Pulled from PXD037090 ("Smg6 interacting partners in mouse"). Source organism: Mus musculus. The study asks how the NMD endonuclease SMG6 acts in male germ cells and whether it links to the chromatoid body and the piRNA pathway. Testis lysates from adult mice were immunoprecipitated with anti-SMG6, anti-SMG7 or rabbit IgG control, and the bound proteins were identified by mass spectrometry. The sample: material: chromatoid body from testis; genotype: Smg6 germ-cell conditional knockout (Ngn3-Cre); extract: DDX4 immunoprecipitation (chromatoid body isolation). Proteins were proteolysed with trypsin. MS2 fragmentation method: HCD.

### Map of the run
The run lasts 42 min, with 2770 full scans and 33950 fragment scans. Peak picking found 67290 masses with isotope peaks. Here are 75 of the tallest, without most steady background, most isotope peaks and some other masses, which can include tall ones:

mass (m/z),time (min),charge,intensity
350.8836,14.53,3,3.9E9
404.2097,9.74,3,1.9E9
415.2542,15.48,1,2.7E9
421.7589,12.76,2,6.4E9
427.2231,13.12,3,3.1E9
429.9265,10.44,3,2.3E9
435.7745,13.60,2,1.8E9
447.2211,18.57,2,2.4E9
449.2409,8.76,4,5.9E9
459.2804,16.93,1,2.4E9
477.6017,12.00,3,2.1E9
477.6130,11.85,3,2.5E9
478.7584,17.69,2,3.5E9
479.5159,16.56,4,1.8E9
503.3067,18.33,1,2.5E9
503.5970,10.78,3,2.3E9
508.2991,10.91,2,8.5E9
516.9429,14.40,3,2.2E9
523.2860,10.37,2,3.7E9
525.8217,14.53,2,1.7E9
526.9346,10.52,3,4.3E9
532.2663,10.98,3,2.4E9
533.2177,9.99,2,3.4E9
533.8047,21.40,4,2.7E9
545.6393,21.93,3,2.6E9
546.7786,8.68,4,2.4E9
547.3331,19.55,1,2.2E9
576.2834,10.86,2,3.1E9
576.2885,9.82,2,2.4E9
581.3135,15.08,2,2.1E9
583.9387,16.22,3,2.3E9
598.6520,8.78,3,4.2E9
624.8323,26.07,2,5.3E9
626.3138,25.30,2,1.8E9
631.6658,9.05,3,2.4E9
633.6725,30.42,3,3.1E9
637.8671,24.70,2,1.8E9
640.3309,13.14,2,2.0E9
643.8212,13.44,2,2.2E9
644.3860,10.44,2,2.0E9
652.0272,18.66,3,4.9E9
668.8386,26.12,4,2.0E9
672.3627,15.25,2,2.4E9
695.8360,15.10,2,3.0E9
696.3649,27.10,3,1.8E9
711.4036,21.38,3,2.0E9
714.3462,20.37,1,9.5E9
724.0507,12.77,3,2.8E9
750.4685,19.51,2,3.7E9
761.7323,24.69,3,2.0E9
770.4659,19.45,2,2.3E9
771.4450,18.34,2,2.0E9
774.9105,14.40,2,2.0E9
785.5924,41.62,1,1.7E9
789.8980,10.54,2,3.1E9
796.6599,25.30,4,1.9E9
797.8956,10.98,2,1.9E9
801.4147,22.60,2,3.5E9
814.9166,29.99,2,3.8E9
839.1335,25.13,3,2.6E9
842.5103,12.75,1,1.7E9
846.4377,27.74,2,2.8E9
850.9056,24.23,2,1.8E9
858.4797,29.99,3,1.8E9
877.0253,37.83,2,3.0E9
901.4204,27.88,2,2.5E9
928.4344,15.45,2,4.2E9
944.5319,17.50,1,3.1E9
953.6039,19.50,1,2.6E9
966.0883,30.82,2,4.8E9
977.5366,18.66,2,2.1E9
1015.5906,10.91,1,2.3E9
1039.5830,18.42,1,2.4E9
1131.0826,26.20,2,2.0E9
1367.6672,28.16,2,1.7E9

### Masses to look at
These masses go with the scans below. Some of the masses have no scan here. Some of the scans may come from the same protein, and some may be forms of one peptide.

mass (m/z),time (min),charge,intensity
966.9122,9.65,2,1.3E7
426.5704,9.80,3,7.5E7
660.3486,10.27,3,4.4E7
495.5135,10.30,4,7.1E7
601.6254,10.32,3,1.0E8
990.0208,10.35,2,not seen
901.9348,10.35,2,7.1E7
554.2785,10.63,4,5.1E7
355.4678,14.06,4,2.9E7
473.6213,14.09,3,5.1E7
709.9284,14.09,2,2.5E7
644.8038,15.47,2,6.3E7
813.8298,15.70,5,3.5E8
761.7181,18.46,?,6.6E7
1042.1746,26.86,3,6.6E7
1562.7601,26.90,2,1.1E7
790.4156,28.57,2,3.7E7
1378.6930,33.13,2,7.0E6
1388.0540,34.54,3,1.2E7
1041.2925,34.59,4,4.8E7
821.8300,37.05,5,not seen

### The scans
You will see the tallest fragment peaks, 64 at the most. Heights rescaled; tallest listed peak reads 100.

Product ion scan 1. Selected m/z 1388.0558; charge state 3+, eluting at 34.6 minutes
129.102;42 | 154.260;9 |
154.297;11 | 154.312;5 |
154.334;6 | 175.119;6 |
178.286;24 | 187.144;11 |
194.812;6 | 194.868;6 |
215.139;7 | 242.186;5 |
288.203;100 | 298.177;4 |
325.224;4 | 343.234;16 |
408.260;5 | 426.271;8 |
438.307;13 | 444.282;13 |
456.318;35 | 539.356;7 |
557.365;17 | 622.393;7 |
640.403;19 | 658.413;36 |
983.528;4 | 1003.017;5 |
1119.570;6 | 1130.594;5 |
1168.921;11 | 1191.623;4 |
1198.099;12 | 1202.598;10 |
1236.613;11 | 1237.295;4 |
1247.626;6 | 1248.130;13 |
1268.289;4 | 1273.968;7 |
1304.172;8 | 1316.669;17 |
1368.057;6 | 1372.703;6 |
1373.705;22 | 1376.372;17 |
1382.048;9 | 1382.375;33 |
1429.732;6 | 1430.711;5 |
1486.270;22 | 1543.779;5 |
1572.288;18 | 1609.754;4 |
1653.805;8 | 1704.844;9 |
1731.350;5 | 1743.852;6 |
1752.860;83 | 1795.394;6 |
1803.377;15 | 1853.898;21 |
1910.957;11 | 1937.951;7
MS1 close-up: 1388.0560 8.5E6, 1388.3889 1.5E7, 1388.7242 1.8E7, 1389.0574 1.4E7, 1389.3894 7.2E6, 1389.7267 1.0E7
What each peak is: 175.119 = y1, 288.203 = y2, 983.528 = y9, 1130.594 = y10, 1003.017 = y18^2, 1198.099 = y22^2, 1247.626 = y23^2, 1304.172 = y24^2, 1372.703 = y25^2, 1429.732 = y26^2, 1486.270 = y27^2, 1543.779 = y28^2, 1572.288 = y29^2, 1752.860 = y32^2, 1273.968 = y35^3, 1316.669 = y36^3, 215.139 = b2, 343.234 = b3, 456.318 = b4, 557.365 = b5, 658.413 = b6, 1191.623 = b11, 1743.852 = y32-H2O^2, 325.224 = b3-H2O, 438.307 = b4-H2O, 539.356 = b5-H2O, 640.403 = b6-H2O, 187.144 = a2, 1382.048 = parent-H2O^3, 1382.375 = parent-NH3^3, 242.186 = internal-LK, 444.282 = internal-KLTT, 1248.130 = y23^2+i
Suggested sequence: TLKLTTPTYGDLNHLVSATMSGVTTC(cam)LRFPGQLNADLR (confidence 99%)

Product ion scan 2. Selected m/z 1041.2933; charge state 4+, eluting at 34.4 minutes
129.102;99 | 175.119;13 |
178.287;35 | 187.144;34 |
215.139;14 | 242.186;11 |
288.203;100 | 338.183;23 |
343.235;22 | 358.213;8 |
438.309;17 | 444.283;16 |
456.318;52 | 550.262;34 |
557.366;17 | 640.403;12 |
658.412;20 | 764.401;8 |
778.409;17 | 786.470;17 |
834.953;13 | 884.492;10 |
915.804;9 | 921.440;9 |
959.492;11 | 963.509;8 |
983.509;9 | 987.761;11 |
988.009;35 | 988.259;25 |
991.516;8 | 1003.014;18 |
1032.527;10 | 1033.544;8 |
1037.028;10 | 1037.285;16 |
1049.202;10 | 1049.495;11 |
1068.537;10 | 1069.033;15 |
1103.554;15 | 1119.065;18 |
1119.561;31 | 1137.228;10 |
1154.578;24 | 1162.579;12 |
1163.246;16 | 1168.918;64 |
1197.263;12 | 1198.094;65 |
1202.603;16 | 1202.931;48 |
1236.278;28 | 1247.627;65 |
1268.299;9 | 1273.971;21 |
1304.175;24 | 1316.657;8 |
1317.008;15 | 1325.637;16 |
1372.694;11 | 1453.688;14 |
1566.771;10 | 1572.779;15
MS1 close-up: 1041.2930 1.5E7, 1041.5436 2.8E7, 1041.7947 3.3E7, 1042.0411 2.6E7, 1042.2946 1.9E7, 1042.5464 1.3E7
The same neutral mass as scan 1, in a different charge state and at about the same time. The peaks in common include scan 1's y2, y18^2, y22^2, y23^2, y24^2, y25^2, y35^3 and y36^3.
What each peak is: 175.119 = y1, 288.203 = y2, 959.492 = y17^2, 1003.014 = y18^2, 1068.537 = y19^2, 1119.065 = y20^2, 1154.578 = y21^2, 1198.094 = y22^2, 1247.627 = y23^2, 1304.175 = y24^2, 1372.694 = y25^2, 1168.918 = y32^3, 1202.603 = y33^3, 1236.278 = y34^3, 1273.971 = y35^3, 1316.657 = y36^3, 987.761 = y36^4, 215.139 = b2, 343.235 = b3, 456.318 = b4, 557.366 = b5, 658.412 = b6, 778.409 = b14^2, 834.953 = b15^2, 884.492 = b16^2, 963.509 = b18^2, 438.309 = b4-H2O, 640.403 = b6-H2O, 187.144 = a2, 1037.028 = parent-NH3^4, 242.186 = internal-LK, 444.283 = internal-KLTT, 988.009 = y36^4+i, 988.259 = y36^4+2i, 1037.285 = parent-NH3^4+i, 1069.033 = y19^2+i, 1119.561 = y20^2+i, 1202.931 = y33^3+i
Suggested sequence: TLKLTTPTYGDLNHLVSATMSGVTTC(cam)LRFPGQLNADLR (confidence 90%)
Probably mixed in: ASPFLLQYIQEEIPDYR (2+), giving 338.183 = y2, 550.262 = y4, 1049.495 = y8, 1162.579 = y9, 1325.637 = y10, 1453.688 = y11, 1566.771 = y12

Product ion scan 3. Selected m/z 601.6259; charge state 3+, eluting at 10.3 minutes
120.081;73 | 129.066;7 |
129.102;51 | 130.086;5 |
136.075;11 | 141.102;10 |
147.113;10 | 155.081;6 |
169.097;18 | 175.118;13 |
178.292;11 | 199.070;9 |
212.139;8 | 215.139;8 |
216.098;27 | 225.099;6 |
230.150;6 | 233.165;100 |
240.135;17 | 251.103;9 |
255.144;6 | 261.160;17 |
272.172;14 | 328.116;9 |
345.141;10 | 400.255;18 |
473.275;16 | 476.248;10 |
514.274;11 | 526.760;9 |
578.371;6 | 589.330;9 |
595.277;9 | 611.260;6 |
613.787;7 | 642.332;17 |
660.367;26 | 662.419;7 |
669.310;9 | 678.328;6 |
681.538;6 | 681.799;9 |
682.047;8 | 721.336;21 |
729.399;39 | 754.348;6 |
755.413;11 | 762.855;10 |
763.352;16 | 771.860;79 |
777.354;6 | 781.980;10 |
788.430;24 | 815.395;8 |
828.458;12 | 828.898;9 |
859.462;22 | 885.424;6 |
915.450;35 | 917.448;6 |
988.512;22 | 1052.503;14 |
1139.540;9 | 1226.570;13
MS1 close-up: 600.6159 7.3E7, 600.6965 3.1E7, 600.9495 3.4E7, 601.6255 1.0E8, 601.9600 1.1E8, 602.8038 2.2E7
What each peak is: 175.118 = y1, 272.172 = y2, 514.274 = y4, 642.332 = y5, 755.413 = y6, 915.450 = y7, 1052.503 = y8, 526.760 = y8^2, 1139.540 = y9, 1226.570 = y10, 613.787 = y10^2, 721.336 = y12^2, 771.860 = y13^2, 261.160 = b2, 255.144 = y2-NH3, 669.310 = y11-NH3^2, 762.855 = y13-H2O^2, 763.352 = y13-NH3^2, 233.165 = a2, 215.139 = internal-IT, 225.099 = internal-SH, 120.081 = imm F
Suggested sequence: FITSQSSHC(cam)LQNQPR (confidence 99%)
Probably mixed in: TNEAQAIETAR (2+), giving 216.098 = b2, 345.141 = b3, 476.248 = y4, 589.330 = y5, 660.367 = y6, 788.430 = y7, 859.462 = y8, 988.512 = y9

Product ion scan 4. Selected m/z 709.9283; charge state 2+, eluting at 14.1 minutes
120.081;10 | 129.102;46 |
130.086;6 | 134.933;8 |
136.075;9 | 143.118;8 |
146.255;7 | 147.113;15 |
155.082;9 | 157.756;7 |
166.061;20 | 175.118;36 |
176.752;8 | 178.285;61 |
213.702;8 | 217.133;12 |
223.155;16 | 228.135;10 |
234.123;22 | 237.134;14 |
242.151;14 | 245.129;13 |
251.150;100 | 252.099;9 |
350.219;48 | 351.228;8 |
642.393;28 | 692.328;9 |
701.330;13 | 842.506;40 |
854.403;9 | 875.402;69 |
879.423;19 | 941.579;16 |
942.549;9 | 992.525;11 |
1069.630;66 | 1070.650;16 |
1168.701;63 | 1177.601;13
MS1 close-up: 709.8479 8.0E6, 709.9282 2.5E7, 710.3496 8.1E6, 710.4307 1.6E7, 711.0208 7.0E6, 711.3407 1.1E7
What each peak is: 175.118 = y1, 642.393 = y5, 842.506 = y7, 941.579 = y8, 1069.630 = y9, 1168.701 = y10, 251.150 = b2, 350.219 = b3, 223.155 = a2, 228.135 = internal-VQ, 237.134 = internal-HV
Suggested sequence: LHVQVTVPEKIR (confidence 99%)

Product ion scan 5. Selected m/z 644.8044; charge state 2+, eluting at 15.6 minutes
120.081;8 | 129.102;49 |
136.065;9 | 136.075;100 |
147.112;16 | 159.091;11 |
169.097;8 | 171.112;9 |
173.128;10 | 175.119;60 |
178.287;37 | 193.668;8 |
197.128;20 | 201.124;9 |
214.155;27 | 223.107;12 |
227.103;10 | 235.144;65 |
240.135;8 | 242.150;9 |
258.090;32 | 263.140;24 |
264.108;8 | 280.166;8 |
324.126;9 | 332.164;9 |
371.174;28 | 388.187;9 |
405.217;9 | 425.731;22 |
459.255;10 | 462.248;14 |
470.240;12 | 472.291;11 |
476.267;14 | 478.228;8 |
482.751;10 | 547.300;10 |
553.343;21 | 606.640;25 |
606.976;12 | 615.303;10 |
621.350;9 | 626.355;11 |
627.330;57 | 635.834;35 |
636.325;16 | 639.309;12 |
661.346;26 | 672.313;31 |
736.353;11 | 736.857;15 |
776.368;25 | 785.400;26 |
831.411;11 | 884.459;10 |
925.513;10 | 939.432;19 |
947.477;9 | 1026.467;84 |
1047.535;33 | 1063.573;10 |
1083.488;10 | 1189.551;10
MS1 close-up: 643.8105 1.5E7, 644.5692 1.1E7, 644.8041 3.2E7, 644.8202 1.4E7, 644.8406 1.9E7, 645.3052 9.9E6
What each peak is: 175.119 = y1, 476.267 = y4, 547.300 = y5, 661.346 = y6, 776.368 = y7, 939.432 = y8, 1026.467 = y9, 1189.551 = y10, 263.140 = b2, 332.164 = b3-H2O, 235.144 = a2, 242.150 = internal-AGI, 136.075 = imm Y
Suggested sequence: VYSYDNAGIMR (confidence 99%)

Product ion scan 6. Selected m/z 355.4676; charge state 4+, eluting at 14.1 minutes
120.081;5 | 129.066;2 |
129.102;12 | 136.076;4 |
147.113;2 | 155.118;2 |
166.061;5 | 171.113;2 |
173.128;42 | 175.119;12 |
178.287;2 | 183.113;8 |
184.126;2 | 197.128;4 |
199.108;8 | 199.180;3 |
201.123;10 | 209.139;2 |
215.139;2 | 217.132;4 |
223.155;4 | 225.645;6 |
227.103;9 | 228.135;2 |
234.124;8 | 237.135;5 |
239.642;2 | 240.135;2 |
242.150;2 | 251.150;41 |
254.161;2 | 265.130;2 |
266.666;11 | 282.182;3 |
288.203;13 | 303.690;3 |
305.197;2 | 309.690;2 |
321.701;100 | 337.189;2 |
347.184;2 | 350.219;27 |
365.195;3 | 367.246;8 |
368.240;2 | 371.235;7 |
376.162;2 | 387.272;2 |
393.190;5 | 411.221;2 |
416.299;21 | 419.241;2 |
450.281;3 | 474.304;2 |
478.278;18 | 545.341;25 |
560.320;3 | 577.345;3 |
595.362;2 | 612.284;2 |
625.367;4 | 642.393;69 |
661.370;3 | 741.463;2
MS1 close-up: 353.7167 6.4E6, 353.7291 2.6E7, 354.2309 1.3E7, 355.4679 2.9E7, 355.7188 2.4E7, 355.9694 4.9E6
Same neutral mass as scan 4, in a different charge state and at about the same time. Shared peaks include scan 4's b2, b3, y1 and y5.
What each peak is: 175.119 = y1, 288.203 = y2, 416.299 = y3, 545.341 = y4, 642.393 = y5, 321.701 = y5^2, 741.463 = y6, 371.235 = y6^2, 251.150 = b2, 350.219 = b3, 478.278 = b4, 239.642 = b4^2, 577.345 = b5, 625.367 = y5-NH3, 560.320 = b5-NH3, 661.370 = b6-NH3, 223.155 = a2, 450.281 = a4, 173.128 = internal-VT-CO, 183.113 = internal-VT-H2O, 197.128 = internal-VP, 199.108 = internal-PE-CO, 201.123 = internal-VT, 209.139 = internal-HV-CO, 227.103 = internal-PE, 228.135 = internal-VQ, 237.135 = internal-HV, 365.195 = internal-HVQ
Suggested sequence: LHVQVTVPEKIR (confidence 99%)

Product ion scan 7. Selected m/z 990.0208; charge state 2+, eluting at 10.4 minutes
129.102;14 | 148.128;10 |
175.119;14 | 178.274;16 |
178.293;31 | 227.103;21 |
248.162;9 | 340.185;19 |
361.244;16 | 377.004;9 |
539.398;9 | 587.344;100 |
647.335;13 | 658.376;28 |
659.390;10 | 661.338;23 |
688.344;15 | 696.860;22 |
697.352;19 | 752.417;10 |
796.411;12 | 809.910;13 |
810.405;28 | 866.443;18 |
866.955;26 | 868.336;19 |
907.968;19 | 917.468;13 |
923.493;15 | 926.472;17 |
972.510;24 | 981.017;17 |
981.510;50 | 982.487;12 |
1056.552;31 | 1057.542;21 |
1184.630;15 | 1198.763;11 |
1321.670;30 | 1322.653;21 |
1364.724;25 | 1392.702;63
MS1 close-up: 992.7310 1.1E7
What each peak is: 248.162 = y2, 361.244 = y3, 587.344 = y5, 658.376 = y6, 923.493 = y9, 1056.552 = b9, 1184.630 = b11, 1321.670 = b12, 661.338 = b12^2, 1392.702 = b13, 696.860 = b13^2, 809.910 = b15^2, 866.443 = b16^2, 129.102 = y1-H2O, 752.417 = y14-H2O^2, 688.344 = b13-NH3^2, 907.968 = b17-H2O^2, 981.017 = parent-H2O^2, 981.510 = parent-NH3^2, 227.103 = internal-PE
Suggested sequence: NSQKVDRLDGAHAPELTK (confidence 90%)

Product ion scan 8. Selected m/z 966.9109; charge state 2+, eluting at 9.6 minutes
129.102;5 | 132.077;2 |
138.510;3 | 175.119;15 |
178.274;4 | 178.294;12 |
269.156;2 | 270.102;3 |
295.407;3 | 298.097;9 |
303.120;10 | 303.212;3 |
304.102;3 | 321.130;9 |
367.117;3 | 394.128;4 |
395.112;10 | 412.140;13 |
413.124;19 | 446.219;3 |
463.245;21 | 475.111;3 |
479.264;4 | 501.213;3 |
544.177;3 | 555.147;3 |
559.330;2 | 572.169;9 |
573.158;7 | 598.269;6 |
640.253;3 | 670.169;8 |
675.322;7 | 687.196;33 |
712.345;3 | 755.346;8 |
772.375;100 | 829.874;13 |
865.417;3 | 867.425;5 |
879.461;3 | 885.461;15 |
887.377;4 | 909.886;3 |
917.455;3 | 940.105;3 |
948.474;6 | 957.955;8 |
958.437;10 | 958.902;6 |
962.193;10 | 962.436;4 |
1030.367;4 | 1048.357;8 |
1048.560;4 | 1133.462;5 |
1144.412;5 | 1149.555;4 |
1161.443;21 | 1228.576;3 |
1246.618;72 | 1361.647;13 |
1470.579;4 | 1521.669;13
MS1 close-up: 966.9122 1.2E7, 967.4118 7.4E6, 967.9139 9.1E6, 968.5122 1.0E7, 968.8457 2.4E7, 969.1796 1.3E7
What each peak is: 175.119 = y1, 303.212 = y2, 463.245 = y3, 675.322 = y5, 772.375 = y6, 885.461 = y7, 1149.555 = y9, 1246.618 = y10, 1361.647 = y11, 1521.669 = y12, 829.874 = y13^2, 909.886 = y14^2, 412.140 = b3, 572.169 = b4, 687.196 = b5, 1048.357 = b8, 1161.443 = b9, 1470.579 = b12, 446.219 = y3-NH3, 755.346 = y6-NH3, 394.128 = b3-H2O, 395.112 = b3-NH3, 555.147 = b4-NH3, 670.169 = b5-NH3, 1144.412 = b9-NH3, 544.177 = a4, 270.102 = internal-C(cam)H-CO, 298.097 = internal-C(cam)H, 413.124 = internal-HC(cam)D, 501.213 = internal-PDC(cam)K
Suggested sequence: NC(cam)HC(cam)DPTYLPPDC(cam)KR (confidence 99%)

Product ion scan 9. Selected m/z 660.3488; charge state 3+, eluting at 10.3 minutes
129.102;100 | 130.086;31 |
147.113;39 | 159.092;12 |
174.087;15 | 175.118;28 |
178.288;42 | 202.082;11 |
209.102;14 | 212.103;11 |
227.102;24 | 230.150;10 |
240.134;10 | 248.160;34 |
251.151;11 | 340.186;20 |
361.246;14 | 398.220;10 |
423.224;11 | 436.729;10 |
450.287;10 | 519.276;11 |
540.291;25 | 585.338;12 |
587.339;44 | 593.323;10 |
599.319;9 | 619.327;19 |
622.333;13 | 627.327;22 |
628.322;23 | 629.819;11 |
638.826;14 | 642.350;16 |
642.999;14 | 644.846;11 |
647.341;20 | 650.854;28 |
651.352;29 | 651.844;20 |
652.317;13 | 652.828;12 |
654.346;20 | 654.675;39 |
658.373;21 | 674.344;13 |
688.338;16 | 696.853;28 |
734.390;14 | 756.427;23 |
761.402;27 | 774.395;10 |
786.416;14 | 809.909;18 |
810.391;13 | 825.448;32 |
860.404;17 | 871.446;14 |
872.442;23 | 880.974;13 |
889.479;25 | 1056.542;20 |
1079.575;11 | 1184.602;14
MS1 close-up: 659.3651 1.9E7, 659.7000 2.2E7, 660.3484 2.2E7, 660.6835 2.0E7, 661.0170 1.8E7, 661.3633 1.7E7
The same neutral mass as scan 7, at another charge and at about the same time. The peaks in common include scan 7's b9, b13^2, y2, y3, y5 and y6.
What each peak is: 147.113 = y1, 248.160 = y2, 361.246 = y3, 587.339 = y5, 658.373 = y6, 398.220 = y7^2, 761.402 = y14^2, 825.448 = y15^2, 889.479 = y16^2, 593.323 = y16^3, 622.333 = y17^3, 202.082 = b2, 1056.542 = b9, 1184.602 = b11, 696.853 = b13^2, 129.102 = y1-H2O, 130.086 = y1-NH3, 230.150 = y2-H2O, 880.974 = y16-NH3^2, 652.828 = b12-NH3^2, 688.338 = b13-NH3^2, 174.087 = a2, 654.675 = parent-NH3^3, 340.186 = internal-PEL
Suggested sequence: NSQKVDRLDGAHAPELTK (confidence 99%)

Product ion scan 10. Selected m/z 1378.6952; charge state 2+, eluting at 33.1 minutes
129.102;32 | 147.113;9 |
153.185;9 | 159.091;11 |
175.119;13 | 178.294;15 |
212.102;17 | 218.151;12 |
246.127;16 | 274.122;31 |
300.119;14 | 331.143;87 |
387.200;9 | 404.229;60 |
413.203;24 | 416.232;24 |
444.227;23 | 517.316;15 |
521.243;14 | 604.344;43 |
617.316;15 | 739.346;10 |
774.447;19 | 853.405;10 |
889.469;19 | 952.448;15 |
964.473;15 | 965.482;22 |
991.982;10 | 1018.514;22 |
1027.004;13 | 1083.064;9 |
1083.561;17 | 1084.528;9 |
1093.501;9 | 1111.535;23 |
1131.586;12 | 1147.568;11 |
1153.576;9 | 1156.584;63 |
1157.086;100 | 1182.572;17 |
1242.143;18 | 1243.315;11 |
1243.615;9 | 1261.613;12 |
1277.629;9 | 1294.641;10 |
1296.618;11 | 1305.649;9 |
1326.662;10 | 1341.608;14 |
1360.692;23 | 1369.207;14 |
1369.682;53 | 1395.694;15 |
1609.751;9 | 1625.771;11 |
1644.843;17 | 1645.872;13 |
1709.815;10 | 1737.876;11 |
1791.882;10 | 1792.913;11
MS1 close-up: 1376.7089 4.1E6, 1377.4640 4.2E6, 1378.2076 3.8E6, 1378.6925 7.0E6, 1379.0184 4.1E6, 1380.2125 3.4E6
What each peak is: 147.113 = y1, 218.151 = y2, 404.229 = y3, 517.316 = y4, 604.344 = y5, 774.447 = y7, 889.469 = y8, 1018.514 = y9, 1131.586 = y10, 1645.872 = y15, 1792.913 = y16, 965.482 = y17^2, 1157.086 = y21^2, 1242.143 = y23^2, 274.122 = b2, 331.143 = b3, 444.227 = b4, 964.473 = b9, 1111.535 = b10, 1182.572 = b11, 1296.618 = b12, 1395.694 = b13, 1625.771 = b15, 991.982 = b18^2, 1305.649 = b24^2, 129.102 = y1-H2O, 387.200 = y3-NH3, 1243.615 = y11-NH3, 739.346 = b7-NH3, 1261.613 = b23-NH3^2, 246.127 = a2, 416.232 = a4, 1369.682 = parent-H2O^2, 212.102 = internal-PN, 521.243 = internal-PNTAH, 159.091 = imm W
Suggested sequence: C(cam)LGIPNTAHFANVTQ(deam)IEDAVSLWAK (confidence 55%); alternatively C(cam)LGIPNTAHFANVTQIEDAVSLWAK isolated at M+1 (confidence 40%)
The 1 Da shift has two readings: isotope or deamidation.

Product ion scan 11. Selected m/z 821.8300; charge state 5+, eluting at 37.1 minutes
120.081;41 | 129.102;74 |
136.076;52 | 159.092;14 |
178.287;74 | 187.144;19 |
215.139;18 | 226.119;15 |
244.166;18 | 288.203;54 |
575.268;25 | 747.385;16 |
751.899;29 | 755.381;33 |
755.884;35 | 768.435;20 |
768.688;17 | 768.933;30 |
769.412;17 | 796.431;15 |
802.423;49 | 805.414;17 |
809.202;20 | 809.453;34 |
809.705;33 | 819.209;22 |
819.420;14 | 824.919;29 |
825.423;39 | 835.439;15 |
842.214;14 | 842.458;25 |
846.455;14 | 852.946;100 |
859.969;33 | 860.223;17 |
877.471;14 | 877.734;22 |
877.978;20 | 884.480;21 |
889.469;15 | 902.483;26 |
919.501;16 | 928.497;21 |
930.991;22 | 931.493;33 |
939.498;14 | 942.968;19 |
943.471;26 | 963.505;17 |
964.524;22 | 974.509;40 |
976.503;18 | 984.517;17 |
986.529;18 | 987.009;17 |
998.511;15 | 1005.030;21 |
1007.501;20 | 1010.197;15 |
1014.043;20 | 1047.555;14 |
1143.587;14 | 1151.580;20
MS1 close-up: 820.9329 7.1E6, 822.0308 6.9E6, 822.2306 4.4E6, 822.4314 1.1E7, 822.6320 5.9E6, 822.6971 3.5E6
Compared with scan 2, this peptide measures about 57.03 Da lighter. The peaks in common include scan 2's b2, b16^2 and y2. Moved by the same mass, divided by the ion's charge: scan 2's y17^2 to 930.991, y18^2 to 974.509.
What each peak is: 288.203 = y2, 751.899 = y13^2, 802.423 = y14^2, 852.946 = y15^2, 902.483 = y16^2, 930.991 = y17^2, 974.509 = y18^2, 215.139 = b2, 884.480 = b16^2, 1014.043 = b19^2, 1151.580 = b22^2, 769.412 = b14-H2O^2, 1005.030 = b19-H2O^2, 187.144 = a2, 120.081 = imm F, 136.076 = imm Y, 931.493 = y17^2+i
Suggested sequence: TLKLTTPTYGDLNHLVSATMSGVTTCLRFPGQLNADLR (confidence 90%)

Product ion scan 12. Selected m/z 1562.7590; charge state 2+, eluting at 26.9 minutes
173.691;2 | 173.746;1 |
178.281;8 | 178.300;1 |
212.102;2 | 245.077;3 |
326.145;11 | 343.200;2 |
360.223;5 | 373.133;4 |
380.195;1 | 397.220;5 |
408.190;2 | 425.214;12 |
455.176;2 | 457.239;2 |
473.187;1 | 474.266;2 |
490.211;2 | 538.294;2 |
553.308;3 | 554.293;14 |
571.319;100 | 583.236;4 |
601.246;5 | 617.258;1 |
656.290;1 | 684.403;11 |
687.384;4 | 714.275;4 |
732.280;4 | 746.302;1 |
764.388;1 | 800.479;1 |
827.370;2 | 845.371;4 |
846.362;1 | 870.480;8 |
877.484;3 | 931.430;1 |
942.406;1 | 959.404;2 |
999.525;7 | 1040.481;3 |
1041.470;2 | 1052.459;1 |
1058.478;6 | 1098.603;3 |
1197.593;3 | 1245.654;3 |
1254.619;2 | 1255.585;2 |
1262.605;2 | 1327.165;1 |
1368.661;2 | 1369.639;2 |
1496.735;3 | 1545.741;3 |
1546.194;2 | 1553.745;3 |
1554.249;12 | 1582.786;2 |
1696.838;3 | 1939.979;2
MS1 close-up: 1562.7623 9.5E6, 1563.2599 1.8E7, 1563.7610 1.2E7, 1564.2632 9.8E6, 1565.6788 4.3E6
What each peak is: 360.223 = y3, 474.266 = y4, 571.319 = y5, 684.403 = y6, 870.480 = y7, 999.525 = y8, 1098.603 = y9, 1245.654 = y10, 1582.786 = y13, 1696.838 = y14, 473.187 = b4, 601.246 = b5, 732.280 = b6, 845.371 = b7, 959.404 = b8, 1058.478 = b9, 343.200 = y3-NH3, 457.239 = y4-NH3, 554.293 = y5-NH3, 455.176 = b4-H2O, 583.236 = b5-H2O, 714.275 = b6-H2O, 1040.481 = b9-H2O, 931.430 = b16-H2O^2, 1553.745 = parent-H2O^2, 1554.249 = parent-NH3^2, 212.102 = internal-PN, 245.077 = internal-DE, 326.145 = internal-PNN, 373.133 = internal-DEQ, 397.220 = internal-WIP, 425.214 = internal-PNNV
Suggested sequence: EVDEQMLNVQNKNSSYFVEWIPNNVK (confidence 99%)

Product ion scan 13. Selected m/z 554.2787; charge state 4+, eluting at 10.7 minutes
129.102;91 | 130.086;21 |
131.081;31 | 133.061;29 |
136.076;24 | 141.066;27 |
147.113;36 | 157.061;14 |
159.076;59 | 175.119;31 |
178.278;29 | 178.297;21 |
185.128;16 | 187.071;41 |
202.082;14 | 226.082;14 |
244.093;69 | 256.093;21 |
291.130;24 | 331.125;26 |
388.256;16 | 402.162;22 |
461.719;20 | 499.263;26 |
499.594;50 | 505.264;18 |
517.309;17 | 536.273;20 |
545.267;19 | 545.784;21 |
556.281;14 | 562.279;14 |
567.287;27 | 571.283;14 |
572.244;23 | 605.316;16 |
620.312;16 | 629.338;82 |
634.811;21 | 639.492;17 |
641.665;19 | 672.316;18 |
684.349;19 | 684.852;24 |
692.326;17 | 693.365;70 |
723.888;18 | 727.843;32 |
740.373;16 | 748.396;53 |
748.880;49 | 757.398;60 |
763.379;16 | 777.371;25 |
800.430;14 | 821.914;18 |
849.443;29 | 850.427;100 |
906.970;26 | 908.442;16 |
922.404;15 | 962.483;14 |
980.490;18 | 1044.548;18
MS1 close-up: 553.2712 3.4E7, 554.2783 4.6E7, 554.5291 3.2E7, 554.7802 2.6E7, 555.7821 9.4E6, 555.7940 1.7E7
What each peak is: 147.113 = y1, 388.256 = y4, 800.430 = y8, 1044.548 = y10, 629.338 = y12^2, 693.365 = y13^2, 757.398 = y14^2, 505.264 = y14^3, 821.914 = y15^2, 850.427 = y16^2, 567.287 = y16^3, 906.970 = y17^2, 159.076 = b2, 402.162 = b4, 129.102 = y1-H2O, 130.086 = y1-NH3, 684.852 = y13-NH3^2, 748.396 = y14-H2O^2, 748.880 = y14-NH3^2, 962.483 = y18-NH3^2, 141.066 = b2-H2O, 256.093 = b3-H2O, 131.081 = a2, 187.071 = internal-GE, 244.093 = internal-DQ, 331.125 = internal-SDQ
Suggested sequence: ASDQLGEQQGRPFSSTHAAVK (confidence 99%)

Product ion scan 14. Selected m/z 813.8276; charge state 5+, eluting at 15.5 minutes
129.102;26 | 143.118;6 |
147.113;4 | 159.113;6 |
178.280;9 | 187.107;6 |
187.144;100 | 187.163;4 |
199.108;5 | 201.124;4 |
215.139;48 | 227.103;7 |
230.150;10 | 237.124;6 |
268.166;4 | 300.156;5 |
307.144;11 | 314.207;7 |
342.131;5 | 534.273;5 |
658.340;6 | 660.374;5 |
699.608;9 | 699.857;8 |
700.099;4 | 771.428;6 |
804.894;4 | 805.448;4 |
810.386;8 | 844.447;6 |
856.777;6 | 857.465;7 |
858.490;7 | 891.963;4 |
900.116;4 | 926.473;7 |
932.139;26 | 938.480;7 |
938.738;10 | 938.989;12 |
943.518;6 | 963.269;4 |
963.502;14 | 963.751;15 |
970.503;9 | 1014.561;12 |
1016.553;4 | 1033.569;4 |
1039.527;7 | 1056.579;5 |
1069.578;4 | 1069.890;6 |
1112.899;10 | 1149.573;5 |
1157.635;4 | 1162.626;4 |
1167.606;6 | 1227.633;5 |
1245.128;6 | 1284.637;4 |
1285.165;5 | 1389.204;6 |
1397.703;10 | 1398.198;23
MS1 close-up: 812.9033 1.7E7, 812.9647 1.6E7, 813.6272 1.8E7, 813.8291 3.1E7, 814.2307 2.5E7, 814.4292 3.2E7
What each peak is: -
Suggested sequence: unassigned

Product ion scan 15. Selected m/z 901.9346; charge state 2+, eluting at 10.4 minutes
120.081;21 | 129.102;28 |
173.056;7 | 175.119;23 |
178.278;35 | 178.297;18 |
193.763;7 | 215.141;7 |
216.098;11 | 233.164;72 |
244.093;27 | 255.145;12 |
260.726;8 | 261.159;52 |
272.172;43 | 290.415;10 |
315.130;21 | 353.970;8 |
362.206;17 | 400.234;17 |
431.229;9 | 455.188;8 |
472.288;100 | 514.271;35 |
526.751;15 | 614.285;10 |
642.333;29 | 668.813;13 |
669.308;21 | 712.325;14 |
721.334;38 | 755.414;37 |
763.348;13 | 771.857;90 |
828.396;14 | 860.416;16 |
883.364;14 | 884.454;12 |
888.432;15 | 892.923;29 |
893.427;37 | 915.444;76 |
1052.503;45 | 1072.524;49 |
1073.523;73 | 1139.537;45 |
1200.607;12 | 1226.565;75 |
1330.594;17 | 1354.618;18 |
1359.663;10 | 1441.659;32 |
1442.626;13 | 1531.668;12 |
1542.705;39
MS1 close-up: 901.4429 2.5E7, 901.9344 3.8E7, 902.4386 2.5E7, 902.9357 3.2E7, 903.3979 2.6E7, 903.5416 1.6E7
The same neutral mass as scan 3, in a different charge state and at about the same time. Recurring here: scan 3's y6, y7, y8, y8^2, y9, y10, y12^2 and y13^2.
What each peak is: 175.119 = y1, 272.172 = y2, 400.234 = y3, 514.271 = y4, 642.333 = y5, 755.414 = y6, 915.444 = y7, 1052.503 = y8, 526.751 = y8^2, 1139.537 = y9, 1226.565 = y10, 1354.618 = y11, 1441.659 = y12, 721.334 = y12^2, 1542.705 = y13, 771.857 = y13^2, 828.396 = y14^2, 261.159 = b2, 362.206 = b3, 255.145 = y2-NH3, 668.813 = y11-H2O^2, 669.308 = y11-NH3^2, 712.325 = y12-H2O^2, 763.348 = y13-NH3^2, 431.229 = b4-H2O, 233.164 = a2, 892.923 = parent-H2O^2, 893.427 = parent-NH3^2, 216.098 = internal-SQ, 120.081 = imm F
Suggested sequence: FITSQSSHC(cam)LQNQPR (confidence 99%)
Probably mixed in: DGAAQSAKPASETDPLSR (2+), giving 173.056 = b2, 244.093 = b3, 315.130 = b4, 472.288 = y4, 1072.524 = y10

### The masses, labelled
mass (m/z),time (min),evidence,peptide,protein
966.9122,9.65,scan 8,NC(cam)HC(cam)DPTYLPPDC(cam)KR,Adam2
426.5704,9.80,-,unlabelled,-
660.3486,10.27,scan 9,NSQKVDRLDGAHAPELTK,Glrx3
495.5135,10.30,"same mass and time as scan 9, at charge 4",NSQKVDRLDGAHAPELTK,Glrx3
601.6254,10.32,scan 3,FITSQSSHC(cam)LQNQPR,Adam2
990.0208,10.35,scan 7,NSQKVDRLDGAHAPELTK,Glrx3
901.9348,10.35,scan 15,FITSQSSHC(cam)LQNQPR,Adam2
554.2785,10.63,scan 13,ASDQLGEQQGRPFSSTHAAVK,Numa1
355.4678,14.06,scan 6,LHVQVTVPEKIR,Adam2
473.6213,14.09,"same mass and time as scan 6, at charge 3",LHVQVTVPEKIR,Adam2
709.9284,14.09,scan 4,LHVQVTVPEKIR,Adam2
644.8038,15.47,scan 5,VYSYDNAGIMR,Adam2
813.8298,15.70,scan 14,unlabelled,-
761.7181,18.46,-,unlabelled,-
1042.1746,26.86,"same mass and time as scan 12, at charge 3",EVDEQMLNVQNKNSSYFVEWIPNNVK,Tubb4b (or a close relative)
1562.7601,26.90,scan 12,EVDEQMLNVQNKNSSYFVEWIPNNVK,Tubb4b (or a close relative)
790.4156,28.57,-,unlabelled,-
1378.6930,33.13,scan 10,C(cam)LGIPNTAHFANVTQ(deam)IEDAVSLWAK (uncertain),Sf3a3
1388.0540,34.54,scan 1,TLKLTTPTYGDLNHLVSATMSGVTTC(cam)LRFPGQLNADLR,Tubb4b (or a close relative)
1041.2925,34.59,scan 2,TLKLTTPTYGDLNHLVSATMSGVTTC(cam)LRFPGQLNADLR,Tubb4b (or a close relative)
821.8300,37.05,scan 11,TLKLTTPTYGDLNHLVSATMSGVTTCLRFPGQLNADLR,Tubb4b (or a close relative)

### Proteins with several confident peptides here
- Scans 1, 2, 11 and 12: 2 peptides of Tubulin beta-4B chain (Tubb4b, P68372). These scans cover residues 214-251 and 325-350 of its 445 residues. Each could also come from a close relative.
- Scans 3, 4, 5, 6, 8 and 15: 4 peptides of Disintegrin and metalloproteinase domain-containing protein 2 (Adam2, Q60718). These scans cover residues 29-40, 78-88, 368-382 and 635-649 of its 735 residues.